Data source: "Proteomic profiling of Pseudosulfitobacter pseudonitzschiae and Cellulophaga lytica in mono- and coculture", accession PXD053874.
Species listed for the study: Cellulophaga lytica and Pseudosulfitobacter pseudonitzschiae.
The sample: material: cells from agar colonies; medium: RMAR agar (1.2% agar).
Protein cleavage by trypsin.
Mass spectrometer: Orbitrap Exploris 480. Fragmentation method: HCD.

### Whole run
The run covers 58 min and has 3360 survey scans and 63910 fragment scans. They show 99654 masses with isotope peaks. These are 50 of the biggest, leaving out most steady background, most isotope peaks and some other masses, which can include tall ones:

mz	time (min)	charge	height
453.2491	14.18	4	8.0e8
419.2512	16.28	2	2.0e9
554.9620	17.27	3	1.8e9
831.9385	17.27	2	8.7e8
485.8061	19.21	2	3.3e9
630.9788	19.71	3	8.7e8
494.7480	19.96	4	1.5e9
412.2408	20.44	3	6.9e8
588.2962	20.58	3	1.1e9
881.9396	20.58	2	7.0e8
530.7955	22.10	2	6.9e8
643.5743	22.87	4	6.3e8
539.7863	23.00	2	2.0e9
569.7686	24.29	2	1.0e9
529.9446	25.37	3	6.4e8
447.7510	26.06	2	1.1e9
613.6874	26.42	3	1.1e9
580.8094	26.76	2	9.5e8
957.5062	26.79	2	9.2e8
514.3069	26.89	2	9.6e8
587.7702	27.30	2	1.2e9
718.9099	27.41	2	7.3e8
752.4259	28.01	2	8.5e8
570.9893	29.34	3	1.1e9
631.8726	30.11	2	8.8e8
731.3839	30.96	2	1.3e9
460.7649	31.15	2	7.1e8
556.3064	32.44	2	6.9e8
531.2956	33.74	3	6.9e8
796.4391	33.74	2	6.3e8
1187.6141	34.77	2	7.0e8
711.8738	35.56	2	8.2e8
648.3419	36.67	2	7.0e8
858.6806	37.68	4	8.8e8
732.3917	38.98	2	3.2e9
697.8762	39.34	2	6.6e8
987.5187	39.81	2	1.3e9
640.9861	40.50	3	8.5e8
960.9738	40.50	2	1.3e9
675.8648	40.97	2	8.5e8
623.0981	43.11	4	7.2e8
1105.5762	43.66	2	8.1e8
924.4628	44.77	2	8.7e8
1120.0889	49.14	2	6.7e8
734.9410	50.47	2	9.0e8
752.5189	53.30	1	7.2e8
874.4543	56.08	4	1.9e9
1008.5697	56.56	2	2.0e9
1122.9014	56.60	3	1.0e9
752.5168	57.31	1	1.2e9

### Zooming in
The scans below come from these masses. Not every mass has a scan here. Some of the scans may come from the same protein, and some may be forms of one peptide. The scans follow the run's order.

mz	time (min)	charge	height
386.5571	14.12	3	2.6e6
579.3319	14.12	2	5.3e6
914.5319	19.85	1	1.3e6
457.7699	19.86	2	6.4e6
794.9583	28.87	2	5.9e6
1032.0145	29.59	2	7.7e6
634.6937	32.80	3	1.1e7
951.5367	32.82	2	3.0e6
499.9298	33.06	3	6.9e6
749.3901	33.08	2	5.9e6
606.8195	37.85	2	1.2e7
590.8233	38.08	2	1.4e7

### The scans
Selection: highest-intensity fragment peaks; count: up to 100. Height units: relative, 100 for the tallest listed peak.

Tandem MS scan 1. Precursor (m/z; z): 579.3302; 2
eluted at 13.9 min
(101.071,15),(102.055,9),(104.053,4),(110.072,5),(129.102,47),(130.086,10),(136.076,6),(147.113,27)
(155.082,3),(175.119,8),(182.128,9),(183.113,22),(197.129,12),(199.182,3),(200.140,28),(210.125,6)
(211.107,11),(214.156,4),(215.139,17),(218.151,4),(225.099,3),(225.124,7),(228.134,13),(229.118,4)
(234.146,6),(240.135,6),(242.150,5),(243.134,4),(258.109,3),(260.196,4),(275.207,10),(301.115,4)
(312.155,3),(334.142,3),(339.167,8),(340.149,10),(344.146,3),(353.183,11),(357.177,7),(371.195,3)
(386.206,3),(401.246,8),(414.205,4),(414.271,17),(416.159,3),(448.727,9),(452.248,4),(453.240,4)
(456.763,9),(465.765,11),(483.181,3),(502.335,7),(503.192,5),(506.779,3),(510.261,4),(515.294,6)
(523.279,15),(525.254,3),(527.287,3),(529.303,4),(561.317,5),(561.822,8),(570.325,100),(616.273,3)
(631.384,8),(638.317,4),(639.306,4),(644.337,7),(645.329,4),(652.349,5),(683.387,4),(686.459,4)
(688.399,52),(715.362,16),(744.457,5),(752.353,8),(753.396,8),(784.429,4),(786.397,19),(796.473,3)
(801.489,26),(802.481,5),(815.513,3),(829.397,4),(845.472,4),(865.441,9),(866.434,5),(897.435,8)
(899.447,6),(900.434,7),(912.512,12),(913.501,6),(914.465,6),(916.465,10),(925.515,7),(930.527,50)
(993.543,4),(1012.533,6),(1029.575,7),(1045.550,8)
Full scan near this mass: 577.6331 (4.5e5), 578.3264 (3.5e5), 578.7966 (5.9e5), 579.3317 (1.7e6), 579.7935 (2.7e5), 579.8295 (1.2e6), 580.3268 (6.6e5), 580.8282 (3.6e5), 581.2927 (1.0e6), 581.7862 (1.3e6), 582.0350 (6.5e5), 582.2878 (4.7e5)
Top candidate: QVELGENIKK
Probability correct: 0.99
Competing matches: n/a
Source protein: UDP-N-acetylglucosamine--N-acetylmuramyl-(pentapeptide) pyrophosphoryl-undecaprenol N-acetylglucosamine transferase (murG, F0RDT3)
Interpreted peaks:
mz,ion
101.071,a1
102.055,Imm-E
129.102,y1-H2O
130.086,y1-NH3
147.113,y1
200.140,a2
210.125,b2-H2O
211.107,b2-NH3
215.139,int(EL-CO)
225.124,int(EL-H2O)
228.134,b2
243.134,int(EL)
275.207,y2
301.115,int(GEN)
339.167,b3-H2O
340.149,b3-NH3
357.177,b3
401.246,y7++
452.248,b4-H2O
453.240,b4-NH3
456.763,y8-H2O++
465.765,y8++
502.335,y4
506.779,y9-NH3++
510.261,b5-NH3
515.294,y9++
527.287,b5
570.325,parent-H2O++
631.384,y5
638.317,b6-H2O
639.306,b6-NH3
688.399,y6
752.353,b7-H2O
801.489,y7
865.441,b8-H2O
866.434,b8-NH3
912.512,y8-H2O
913.501,y8-NH3
930.527,y8
993.543,b9-H2O
1029.575,y9
Likely also present: IDDEGKQILK (2+, m/z 579.82): b2 229.118, y2 260.196, b3 344.146, y6 686.459, b8 899.447, b9 1012.533, y9 1045.550

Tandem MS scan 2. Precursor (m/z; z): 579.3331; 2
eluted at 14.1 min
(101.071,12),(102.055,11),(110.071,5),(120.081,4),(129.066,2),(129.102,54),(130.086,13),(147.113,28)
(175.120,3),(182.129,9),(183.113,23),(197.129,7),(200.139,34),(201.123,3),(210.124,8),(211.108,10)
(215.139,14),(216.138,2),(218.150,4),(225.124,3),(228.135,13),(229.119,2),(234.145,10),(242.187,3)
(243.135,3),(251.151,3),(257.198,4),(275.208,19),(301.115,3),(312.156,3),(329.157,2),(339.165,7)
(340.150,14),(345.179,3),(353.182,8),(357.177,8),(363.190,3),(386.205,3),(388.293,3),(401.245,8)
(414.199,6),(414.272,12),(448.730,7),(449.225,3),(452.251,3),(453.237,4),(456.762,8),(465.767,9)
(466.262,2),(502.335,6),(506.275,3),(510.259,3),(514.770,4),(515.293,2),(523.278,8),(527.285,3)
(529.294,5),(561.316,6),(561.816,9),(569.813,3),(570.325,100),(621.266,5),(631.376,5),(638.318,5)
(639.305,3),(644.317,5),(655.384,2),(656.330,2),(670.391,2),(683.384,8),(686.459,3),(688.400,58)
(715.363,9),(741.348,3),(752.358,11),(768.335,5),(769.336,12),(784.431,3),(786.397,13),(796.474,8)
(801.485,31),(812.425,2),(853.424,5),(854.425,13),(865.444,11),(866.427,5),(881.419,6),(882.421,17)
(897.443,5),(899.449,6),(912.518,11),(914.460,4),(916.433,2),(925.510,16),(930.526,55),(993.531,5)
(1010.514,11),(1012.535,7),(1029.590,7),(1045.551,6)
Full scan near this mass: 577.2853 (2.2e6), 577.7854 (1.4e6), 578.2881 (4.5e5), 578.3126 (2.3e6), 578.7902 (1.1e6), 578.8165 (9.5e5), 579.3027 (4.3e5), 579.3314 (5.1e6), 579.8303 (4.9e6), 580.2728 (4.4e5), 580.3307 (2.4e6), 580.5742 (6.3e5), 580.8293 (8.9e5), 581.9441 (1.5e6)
The same precursor as scan 1 and at about the same time. The peaks in common include that scan's y4, y5, y6, y7, y7++, y8, y8++ and y9.
Top candidate: QVELGENIKK
Probability correct: 0.99
Competing matches: n/a
Source protein: UDP-N-acetylglucosamine--N-acetylmuramyl-(pentapeptide) pyrophosphoryl-undecaprenol N-acetylglucosamine transferase (murG, F0RDT3)
Interpreted peaks:
mz,ion
101.071,a1
102.055,Imm-E
129.102,y1-H2O
130.086,y1-NH3
147.113,y1
200.139,a2
210.124,b2-H2O
211.108,b2-NH3
215.139,int(EL-CO)
225.124,int(EL-H2O)
228.135,b2
242.187,int(IK)
243.135,int(EL)
257.198,y2-H2O
275.208,y2
301.115,int(GEN)
339.165,b3-H2O
340.150,b3-NH3
357.177,b3
388.293,y3
401.245,y7++
414.199,int(LGEN)
452.251,b4-H2O
453.237,b4-NH3
456.762,y8-H2O++
465.767,y8++
502.335,y4
506.275,b9++
510.259,b5-NH3
527.285,b5
570.325,parent-H2O++
631.376,y5
638.318,b6-H2O
639.305,b6-NH3
656.330,b6
670.391,y6-H2O
688.400,y6
752.358,b7-H2O
801.485,y7
865.444,b8-H2O
866.427,b8-NH3
912.518,y8-H2O
930.526,y8
993.531,b9-H2O
1029.590,y9
Likely also present: IDDEGKQILK (2+, m/z 579.82): b2 229.119, y6 686.459, b8 899.449, b9 1012.535, y9 1045.551

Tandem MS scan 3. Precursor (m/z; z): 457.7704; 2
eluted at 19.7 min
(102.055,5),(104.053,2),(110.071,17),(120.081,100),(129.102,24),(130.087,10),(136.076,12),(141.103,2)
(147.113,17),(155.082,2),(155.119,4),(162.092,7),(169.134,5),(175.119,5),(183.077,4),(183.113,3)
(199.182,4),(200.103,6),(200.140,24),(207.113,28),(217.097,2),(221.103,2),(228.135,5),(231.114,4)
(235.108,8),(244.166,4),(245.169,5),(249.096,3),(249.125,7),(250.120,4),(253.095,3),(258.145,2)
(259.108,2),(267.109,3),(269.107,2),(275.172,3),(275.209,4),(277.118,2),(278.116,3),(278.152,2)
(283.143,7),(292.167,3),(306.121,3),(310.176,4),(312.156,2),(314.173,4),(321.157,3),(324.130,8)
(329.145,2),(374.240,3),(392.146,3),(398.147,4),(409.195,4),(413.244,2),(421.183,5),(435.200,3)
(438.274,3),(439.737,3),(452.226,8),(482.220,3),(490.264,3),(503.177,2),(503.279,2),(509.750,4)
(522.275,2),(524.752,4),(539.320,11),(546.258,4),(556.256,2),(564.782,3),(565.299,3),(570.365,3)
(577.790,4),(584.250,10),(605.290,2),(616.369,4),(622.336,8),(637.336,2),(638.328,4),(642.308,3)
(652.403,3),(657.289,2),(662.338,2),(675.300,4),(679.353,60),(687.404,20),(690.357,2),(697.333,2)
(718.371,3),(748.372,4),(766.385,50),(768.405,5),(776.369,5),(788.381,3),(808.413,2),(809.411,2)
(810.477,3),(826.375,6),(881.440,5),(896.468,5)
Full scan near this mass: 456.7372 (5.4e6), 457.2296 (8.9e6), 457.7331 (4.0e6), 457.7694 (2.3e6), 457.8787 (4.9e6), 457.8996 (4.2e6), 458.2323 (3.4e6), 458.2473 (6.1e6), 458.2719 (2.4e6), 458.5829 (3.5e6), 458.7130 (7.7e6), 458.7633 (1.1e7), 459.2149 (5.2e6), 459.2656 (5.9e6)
Top candidate: NIALEVQK
Probability correct: 0.90
Competing matches: n/a
Source protein: UDP-N-acetylglucosamine--N-acetylmuramyl-(pentapeptide) pyrophosphoryl-undecaprenol N-acetylglucosamine transferase (murG, F0RDT3)
Interpreted peaks:
mz,ion
102.055,Imm-E
129.102,y1-H2O
130.087,y1-NH3
147.113,y1
200.140,a2
228.135,b2
258.145,y2-NH3
275.172,y2
374.240,y3
503.279,y4
616.369,y5
687.404,y6

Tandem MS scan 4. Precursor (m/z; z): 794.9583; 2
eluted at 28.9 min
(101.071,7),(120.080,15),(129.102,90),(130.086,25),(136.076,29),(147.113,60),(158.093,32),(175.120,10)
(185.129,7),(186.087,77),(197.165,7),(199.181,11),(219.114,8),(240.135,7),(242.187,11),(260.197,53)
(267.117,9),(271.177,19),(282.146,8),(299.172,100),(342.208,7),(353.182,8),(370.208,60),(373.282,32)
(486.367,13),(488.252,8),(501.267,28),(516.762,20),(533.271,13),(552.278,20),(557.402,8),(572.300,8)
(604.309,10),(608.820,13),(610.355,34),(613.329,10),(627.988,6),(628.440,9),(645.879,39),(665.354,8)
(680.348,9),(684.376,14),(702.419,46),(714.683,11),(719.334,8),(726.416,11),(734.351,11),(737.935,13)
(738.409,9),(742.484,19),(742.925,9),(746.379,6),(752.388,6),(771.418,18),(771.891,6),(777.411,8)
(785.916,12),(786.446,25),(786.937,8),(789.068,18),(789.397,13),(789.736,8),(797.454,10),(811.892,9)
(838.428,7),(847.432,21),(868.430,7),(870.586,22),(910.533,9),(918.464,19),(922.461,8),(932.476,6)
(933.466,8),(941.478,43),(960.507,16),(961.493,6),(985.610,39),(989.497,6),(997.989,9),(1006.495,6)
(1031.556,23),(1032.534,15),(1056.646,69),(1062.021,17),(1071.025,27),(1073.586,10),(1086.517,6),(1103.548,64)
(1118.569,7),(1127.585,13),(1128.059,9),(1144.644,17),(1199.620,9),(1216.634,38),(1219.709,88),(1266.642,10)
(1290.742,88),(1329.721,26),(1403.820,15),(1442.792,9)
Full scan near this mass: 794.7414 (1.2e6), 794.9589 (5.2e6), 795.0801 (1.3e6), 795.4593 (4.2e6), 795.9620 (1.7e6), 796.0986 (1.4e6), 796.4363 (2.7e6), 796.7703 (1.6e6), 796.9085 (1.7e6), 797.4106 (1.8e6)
Top candidate: NALAYADKNAAILIK
Probability correct: 0.99
Competing matches: n/a
Source protein: UDP-N-acetylglucosamine--N-acetylmuramyl-(pentapeptide) pyrophosphoryl-undecaprenol N-acetylglucosamine transferase (murG, F0RDT3)
Interpreted peaks:
mz,ion
129.102,y1-H2O
130.086,y1-NH3
136.076,Imm-Y
147.113,y1
158.093,a2
185.129,int(AL)
186.087,b2
242.187,y2-H2O
260.197,y2
271.177,a3
282.146,b3-NH3
299.172,b3
353.182,b4-NH3
370.208,b4
373.282,y3
486.367,y4
516.762,b10++
533.271,b5
552.278,b11++
557.402,y5
604.309,b6
608.820,b12++
610.355,y11++
628.440,y6
645.879,y12++
702.419,y13++
719.334,b7
737.935,y14++
742.484,y7
786.446,parent-NH3++
847.432,b8
870.586,y8
985.610,y9
1056.646,y10
1086.517,b11-NH3
1103.548,b11
1199.620,b12-NH3
1216.634,b12
1219.709,y11
1290.742,y12
1329.721,b13
1403.820,y13
1442.792,b14

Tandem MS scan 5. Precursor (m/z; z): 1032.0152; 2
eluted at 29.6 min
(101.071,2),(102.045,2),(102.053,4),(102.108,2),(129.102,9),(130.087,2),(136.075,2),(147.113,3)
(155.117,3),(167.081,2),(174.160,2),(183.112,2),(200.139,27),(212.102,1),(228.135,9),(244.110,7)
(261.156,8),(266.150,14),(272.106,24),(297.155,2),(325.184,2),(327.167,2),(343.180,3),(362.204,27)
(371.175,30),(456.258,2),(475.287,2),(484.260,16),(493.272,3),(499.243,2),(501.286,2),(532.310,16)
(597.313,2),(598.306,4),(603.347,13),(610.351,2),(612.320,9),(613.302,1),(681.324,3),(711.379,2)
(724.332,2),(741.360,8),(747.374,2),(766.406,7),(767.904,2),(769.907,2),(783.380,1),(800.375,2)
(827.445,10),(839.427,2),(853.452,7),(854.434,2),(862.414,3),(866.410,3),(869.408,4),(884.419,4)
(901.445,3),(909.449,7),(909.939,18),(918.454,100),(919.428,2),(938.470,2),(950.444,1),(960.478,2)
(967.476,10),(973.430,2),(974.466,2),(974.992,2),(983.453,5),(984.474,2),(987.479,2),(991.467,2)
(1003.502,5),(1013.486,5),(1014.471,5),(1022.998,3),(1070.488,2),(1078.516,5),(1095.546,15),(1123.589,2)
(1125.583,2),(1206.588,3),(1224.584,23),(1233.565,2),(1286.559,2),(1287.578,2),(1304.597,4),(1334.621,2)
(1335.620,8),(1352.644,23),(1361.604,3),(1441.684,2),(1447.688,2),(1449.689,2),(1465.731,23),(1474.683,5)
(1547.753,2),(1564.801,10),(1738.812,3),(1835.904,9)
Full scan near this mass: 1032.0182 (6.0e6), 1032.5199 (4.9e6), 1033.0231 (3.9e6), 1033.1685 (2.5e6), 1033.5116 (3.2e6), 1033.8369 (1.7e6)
Top candidate: NIPC[+71.0371]VLQEQNSYAGITNK
Probability correct: 0.90
Competing matches: n/a
Source protein: UDP-N-acetylglucosamine--N-acetylmuramyl-(pentapeptide) pyrophosphoryl-undecaprenol N-acetylglucosamine transferase (murG, F0RDT3)
Interpreted peaks:
mz,ion
101.071,Imm-Q
102.053,Imm-E
129.102,y1-H2O
130.087,y1-NH3
136.075,Imm-Y
147.113,y1
200.139,a2
228.135,b2
244.110,int(PC[+71.0371]-CO)
261.156,y2
272.106,int(PC[+71.0371])
325.184,b3
362.204,y3
371.175,int(PC[+71.0371]V)
475.287,y4
484.260,int(IPC[+71.0371]V)
532.310,y5
598.306,b5
603.347,y6
612.320,int(PC[+71.0371]VLQ)
711.379,b6
741.360,int(PC[+71.0371]VLQE)
766.406,y7
853.452,y8
909.449,y16-H2O++
909.939,y16-NH3++
918.454,y16++
967.476,y9
974.992,y17++
1022.998,parent-H2O++
1095.546,y10
1206.588,y11-H2O
1224.584,y11
1334.621,y12-H2O
1335.620,y12-NH3
1352.644,y12
1465.731,y13
1547.753,y14-NH3
1564.801,y14
1835.904,y16

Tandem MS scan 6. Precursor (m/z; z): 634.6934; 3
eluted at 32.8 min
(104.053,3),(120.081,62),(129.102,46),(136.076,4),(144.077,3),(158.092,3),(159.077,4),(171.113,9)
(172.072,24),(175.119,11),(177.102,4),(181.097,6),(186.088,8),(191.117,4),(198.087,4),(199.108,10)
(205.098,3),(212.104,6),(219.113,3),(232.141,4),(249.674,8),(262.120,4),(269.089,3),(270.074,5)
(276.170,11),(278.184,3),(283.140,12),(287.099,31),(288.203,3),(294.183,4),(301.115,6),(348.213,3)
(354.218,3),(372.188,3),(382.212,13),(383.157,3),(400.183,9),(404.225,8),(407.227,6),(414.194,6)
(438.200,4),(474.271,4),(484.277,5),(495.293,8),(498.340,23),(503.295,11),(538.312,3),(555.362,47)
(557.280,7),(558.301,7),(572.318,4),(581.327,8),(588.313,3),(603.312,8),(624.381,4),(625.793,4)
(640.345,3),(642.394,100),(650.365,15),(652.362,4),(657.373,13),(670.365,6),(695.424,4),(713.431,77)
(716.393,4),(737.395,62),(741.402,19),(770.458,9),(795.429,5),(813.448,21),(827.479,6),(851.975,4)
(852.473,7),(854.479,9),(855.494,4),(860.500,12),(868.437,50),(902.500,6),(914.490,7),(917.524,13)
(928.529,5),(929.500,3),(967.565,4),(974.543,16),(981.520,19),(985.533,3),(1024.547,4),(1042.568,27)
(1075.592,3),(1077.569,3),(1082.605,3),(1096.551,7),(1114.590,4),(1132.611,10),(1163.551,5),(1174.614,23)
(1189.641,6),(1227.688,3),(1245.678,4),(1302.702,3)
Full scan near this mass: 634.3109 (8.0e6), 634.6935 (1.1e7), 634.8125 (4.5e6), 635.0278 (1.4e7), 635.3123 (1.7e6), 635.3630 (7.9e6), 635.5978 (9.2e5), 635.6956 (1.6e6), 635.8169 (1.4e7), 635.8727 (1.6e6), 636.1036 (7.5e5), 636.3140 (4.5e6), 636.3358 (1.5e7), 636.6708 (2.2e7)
Top candidate: FKPNAVIGTGGFASGPLLR
Probability correct: 0.99
Competing matches: n/a
Source protein: UDP-N-acetylglucosamine--N-acetylmuramyl-(pentapeptide) pyrophosphoryl-undecaprenol N-acetylglucosamine transferase (murG, F0RDT3)
Interpreted peaks:
mz,ion
120.081,Imm-F
158.092,y1-NH3
159.077,int(GT)
171.113,int(AV)
175.119,y1
177.102,int(GF-CO)
186.088,int(NA)
191.117,int(FA-CO)
205.098,int(GF)
212.104,int(PN)
219.113,int(FA)
249.674,y4++
262.120,int(GGF)
276.170,b2
278.184,y5++
283.140,int(PNA)
288.203,y2
348.213,y7-H2O++
484.277,b10-H2O++
495.293,int(PNAVI)
498.340,y4
555.362,y5
558.301,b5
624.381,y6-H2O
640.345,b6-NH3
642.394,y6
657.373,b6
695.424,y7-H2O
713.431,y7
770.458,b7
827.479,b8
860.500,y8
917.524,y9
928.529,b9
974.543,y10
1042.568,b11
1075.592,y11
1132.611,y12
1189.641,b12
1227.688,y13-H2O

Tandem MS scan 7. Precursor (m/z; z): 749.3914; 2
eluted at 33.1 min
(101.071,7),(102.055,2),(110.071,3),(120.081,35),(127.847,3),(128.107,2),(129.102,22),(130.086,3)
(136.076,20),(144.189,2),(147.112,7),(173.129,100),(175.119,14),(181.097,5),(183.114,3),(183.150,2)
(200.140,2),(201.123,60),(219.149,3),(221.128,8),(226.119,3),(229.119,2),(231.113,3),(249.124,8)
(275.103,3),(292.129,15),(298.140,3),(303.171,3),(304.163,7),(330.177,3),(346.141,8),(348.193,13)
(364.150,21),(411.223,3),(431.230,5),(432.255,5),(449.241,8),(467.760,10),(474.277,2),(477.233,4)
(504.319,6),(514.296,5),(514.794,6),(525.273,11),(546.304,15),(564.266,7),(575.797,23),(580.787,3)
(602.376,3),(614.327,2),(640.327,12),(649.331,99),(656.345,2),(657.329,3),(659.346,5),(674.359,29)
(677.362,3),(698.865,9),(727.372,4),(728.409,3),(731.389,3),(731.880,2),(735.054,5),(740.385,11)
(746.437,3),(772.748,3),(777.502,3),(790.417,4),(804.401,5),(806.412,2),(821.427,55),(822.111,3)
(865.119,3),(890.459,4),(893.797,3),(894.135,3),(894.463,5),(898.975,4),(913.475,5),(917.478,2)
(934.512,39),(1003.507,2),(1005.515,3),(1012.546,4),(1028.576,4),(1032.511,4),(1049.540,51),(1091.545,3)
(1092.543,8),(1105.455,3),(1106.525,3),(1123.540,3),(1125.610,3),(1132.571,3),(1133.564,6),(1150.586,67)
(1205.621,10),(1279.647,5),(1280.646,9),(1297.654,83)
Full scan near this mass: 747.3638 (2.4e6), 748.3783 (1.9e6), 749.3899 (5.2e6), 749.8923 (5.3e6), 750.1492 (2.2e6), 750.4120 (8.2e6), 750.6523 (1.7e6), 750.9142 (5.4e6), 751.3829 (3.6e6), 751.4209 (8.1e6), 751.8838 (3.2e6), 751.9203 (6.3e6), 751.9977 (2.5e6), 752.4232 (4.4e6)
Top candidate: TVFTDLFQNKER
Probability correct: 0.99
Competing matches: n/a
Source protein: UDP-N-acetylglucosamine--N-acetylmuramyl-(pentapeptide) pyrophosphoryl-undecaprenol N-acetylglucosamine transferase (murG, F0RDT3)
Interpreted peaks:
mz,ion
101.071,Imm-Q
102.055,Imm-E
120.081,Imm-F
173.129,a2
175.119,y1
183.114,b2-H2O
201.123,b2
221.128,int(FT-CO)
229.119,int(DL)
231.113,int(FT-H2O)
249.124,int(FT)
304.163,y2
346.141,int(FTD-H2O)
348.193,b3
364.150,int(FTD)
431.230,b4-H2O
432.255,y3
449.241,b4
467.760,y7++
477.233,int(FTDL)
525.273,y8++
546.304,y4
564.266,b5
575.797,y9++
640.327,y10-H2O++
649.331,y10++
656.345,y5-H2O
657.329,y5-NH3
659.346,b6-H2O
674.359,y5
698.865,y11++
740.385,parent-H2O++
804.401,y6-NH3
806.412,b7-H2O
821.427,y6
917.478,y7-NH3
934.512,y7
1032.511,y8-NH3
1049.540,y8
1132.571,y9-H2O
1133.564,y9-NH3
1150.586,y9
1279.647,y10-H2O
1297.654,y10

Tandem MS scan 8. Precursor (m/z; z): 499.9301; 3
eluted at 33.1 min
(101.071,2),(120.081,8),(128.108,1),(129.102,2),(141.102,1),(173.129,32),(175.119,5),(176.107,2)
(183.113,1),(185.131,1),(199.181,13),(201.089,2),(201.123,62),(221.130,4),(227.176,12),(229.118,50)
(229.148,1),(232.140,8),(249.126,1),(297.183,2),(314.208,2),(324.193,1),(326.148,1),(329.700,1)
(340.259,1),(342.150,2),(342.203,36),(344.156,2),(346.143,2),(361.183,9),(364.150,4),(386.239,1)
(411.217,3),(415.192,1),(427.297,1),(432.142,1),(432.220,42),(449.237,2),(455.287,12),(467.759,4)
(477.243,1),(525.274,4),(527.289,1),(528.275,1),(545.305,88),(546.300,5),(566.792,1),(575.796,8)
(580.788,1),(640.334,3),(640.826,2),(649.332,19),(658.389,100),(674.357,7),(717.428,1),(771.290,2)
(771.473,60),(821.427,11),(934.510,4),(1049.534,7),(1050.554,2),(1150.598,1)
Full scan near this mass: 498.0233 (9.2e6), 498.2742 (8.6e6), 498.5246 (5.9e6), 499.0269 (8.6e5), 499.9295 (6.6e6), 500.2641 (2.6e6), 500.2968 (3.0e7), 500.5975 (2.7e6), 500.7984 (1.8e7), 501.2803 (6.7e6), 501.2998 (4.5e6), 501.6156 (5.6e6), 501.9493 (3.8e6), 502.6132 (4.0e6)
The same neutral mass as scan 7, at another charge and at about the same time. The peaks in common include that scan's y5, y6, y7, y7++, y8, y8++, y9++ and y10++.
Top candidate: TVFTDLFQNKER
Probability correct: 0.99
Competing matches: n/a
Source protein: UDP-N-acetylglucosamine--N-acetylmuramyl-(pentapeptide) pyrophosphoryl-undecaprenol N-acetylglucosamine transferase (murG, F0RDT3)
Interpreted peaks:
mz,ion
101.071,Imm-Q
120.081,Imm-F
173.129,a2
175.119,y1
183.113,b2-H2O
201.123,b2
364.150,int(FTD)
411.217,y6++
449.237,b4
467.759,y7++
525.274,y8++
546.300,y4
566.792,y9-H2O++
575.796,y9++
649.332,y10++
674.357,y5
821.427,y6
934.510,y7
1049.534,y8
Likely also present: DIILLAEGR (2+, m/z 500.30): b2 229.118, y2 232.140, b3 342.203, y3 361.183, y4 432.220, b4 455.287, y5 545.305, y6 658.389, y7 771.473

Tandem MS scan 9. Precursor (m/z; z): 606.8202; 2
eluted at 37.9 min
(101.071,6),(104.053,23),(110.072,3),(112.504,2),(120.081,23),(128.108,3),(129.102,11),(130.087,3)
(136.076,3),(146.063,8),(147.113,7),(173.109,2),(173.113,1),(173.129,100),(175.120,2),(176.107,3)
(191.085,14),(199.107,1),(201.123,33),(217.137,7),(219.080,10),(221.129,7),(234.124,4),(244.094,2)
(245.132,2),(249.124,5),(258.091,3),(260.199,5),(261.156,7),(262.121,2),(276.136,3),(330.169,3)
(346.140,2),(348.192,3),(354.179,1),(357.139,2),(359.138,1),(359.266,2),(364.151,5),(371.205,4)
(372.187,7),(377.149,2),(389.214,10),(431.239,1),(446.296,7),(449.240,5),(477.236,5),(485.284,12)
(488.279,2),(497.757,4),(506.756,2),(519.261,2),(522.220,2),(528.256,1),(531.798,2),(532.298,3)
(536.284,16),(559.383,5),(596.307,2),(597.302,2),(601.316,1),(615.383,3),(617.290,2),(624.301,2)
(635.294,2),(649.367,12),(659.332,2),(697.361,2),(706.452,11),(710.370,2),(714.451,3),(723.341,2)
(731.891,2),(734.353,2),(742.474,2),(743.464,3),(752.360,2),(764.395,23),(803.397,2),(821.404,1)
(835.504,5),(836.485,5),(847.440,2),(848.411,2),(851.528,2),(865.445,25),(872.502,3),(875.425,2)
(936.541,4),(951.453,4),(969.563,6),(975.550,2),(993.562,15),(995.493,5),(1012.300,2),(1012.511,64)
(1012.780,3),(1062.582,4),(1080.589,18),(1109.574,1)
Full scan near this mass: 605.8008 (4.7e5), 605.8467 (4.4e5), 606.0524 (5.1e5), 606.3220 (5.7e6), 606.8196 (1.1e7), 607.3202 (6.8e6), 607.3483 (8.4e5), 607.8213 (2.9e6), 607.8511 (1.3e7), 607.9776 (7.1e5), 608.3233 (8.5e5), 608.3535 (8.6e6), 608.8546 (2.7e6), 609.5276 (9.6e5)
Against scan 7, the neutral mass is about 285.14 Da lighter. The peaks in common include scan 7's b2, b3 and b4. Moved by the same mass: scan 7's y3 to 147.113 (y1 here), y4 to 261.156 (y2 here), y5 to 389.214 (y3 here), y6 to 536.284 (y4 here), y7 to 649.367 (y5 here).
Top candidate: TVFTDLFQNK
Probability correct: 0.99
Competing matches: n/a
Source protein: UDP-N-acetylglucosamine--N-acetylmuramyl-(pentapeptide) pyrophosphoryl-undecaprenol N-acetylglucosamine transferase (murG, F0RDT3)
Interpreted peaks:
mz,ion
101.071,Imm-Q
120.081,Imm-F
129.102,y1-H2O
130.087,y1-NH3
147.113,y1
173.129,a2
201.123,b2
221.129,int(FT-CO)
249.124,int(FT)
261.156,y2
276.136,int(FQ)
346.140,int(FTD-H2O)
348.192,b3
364.151,int(FTD)
371.205,y3-H2O
372.187,y3-NH3
389.214,y3
449.240,b4
477.236,int(FTDL)
497.757,y8-H2O++
506.756,y8++
519.261,y4-NH3
536.284,y4
649.367,y5
764.395,y6
847.440,y7-H2O
848.411,y7-NH3
865.445,y7
995.493,y8-NH3
1012.511,y8

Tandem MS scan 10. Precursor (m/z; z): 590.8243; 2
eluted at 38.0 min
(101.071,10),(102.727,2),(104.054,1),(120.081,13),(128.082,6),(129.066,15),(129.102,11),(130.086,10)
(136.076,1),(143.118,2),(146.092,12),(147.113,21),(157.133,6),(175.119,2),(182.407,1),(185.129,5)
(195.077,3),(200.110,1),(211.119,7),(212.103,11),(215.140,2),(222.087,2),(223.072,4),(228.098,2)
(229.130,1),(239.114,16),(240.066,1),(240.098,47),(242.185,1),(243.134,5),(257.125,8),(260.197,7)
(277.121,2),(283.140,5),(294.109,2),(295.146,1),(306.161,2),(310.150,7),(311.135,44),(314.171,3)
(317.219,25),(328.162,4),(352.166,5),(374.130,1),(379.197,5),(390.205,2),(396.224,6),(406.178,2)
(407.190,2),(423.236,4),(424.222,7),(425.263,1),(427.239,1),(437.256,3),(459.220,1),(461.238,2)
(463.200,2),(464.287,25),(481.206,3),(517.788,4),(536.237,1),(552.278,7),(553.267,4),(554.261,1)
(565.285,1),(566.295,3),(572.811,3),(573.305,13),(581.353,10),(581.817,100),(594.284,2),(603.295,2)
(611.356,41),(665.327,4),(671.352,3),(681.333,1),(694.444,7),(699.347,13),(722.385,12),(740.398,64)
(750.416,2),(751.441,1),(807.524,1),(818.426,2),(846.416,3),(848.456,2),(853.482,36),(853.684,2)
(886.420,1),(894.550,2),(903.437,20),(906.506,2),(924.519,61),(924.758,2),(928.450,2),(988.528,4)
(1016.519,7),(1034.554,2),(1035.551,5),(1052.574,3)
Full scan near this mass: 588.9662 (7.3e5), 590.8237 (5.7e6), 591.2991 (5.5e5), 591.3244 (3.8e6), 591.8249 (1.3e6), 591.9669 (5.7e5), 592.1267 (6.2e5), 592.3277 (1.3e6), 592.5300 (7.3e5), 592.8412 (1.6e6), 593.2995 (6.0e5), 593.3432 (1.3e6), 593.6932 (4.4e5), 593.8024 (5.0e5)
Top candidate: QQALEFFGLK
Probability correct: 0.99
Competing matches: n/a
Source protein: UDP-N-acetylglucosamine--N-acetylmuramyl-(pentapeptide) pyrophosphoryl-undecaprenol N-acetylglucosamine transferase (murG, F0RDT3)
Interpreted peaks:
mz,ion
101.071,a1
120.081,Imm-F
129.102,y1-H2O
130.086,y1-NH3
147.113,y1
157.133,int(AL-CO)
185.129,int(AL)
215.140,int(LE-CO)
229.130,a2
239.114,b2-H2O
240.098,b2-NH3
242.185,y2-H2O
243.134,int(LE)
257.125,b2
260.197,y2
277.121,int(EF)
295.146,int(FF)
310.150,b3-H2O
311.135,b3-NH3
314.171,int(ALE)
317.219,y3
328.162,b3
352.166,int(FFG)
390.205,int(LEF)
423.236,b4-H2O
424.222,b4-NH3
461.238,int(ALEF)
464.287,y4
481.206,int(EFFG)
517.788,y9-H2O++
552.278,b5-H2O
553.267,b5-NH3
581.817,parent-H2O++
611.356,y5
699.347,b6-H2O
722.385,y6-H2O
740.398,y6
846.416,b7-H2O
853.482,y7
903.437,b8-H2O
906.506,y8-H2O
924.519,y8
1016.519,b9-H2O
1035.551,y9-NH3
1052.574,y9

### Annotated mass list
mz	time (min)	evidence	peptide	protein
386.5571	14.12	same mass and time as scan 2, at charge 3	QVELGENIKK	murG
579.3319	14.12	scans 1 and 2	QVELGENIKK	murG
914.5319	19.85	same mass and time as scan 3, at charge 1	NIALEVQK	murG
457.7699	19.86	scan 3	NIALEVQK	murG
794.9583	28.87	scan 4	NALAYADKNAAILIK	murG
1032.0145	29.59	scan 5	NIPC[+71.0371]VLQEQNSYAGITNK	murG
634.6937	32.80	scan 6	FKPNAVIGTGGFASGPLLR	murG
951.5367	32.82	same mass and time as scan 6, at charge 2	FKPNAVIGTGGFASGPLLR	murG
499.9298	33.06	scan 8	TVFTDLFQNKER	murG
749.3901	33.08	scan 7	TVFTDLFQNKER	murG
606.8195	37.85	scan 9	TVFTDLFQNK	murG
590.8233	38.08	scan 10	QQALEFFGLK	murG

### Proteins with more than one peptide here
- Scans 1, 2, 3, 4, 5, 6, 7, 8, 9 and 10: 8 peptides of UDP-N-acetylglucosamine--N-acetylmuramyl-(pentapeptide) pyrophosphoryl-undecaprenol N-acetylglucosamine transferase (murG, F0RDT3). These scans cover residues 94-112, 118-135, 179-188, 298-312, 322-343 and 352-359 of its 363 residues.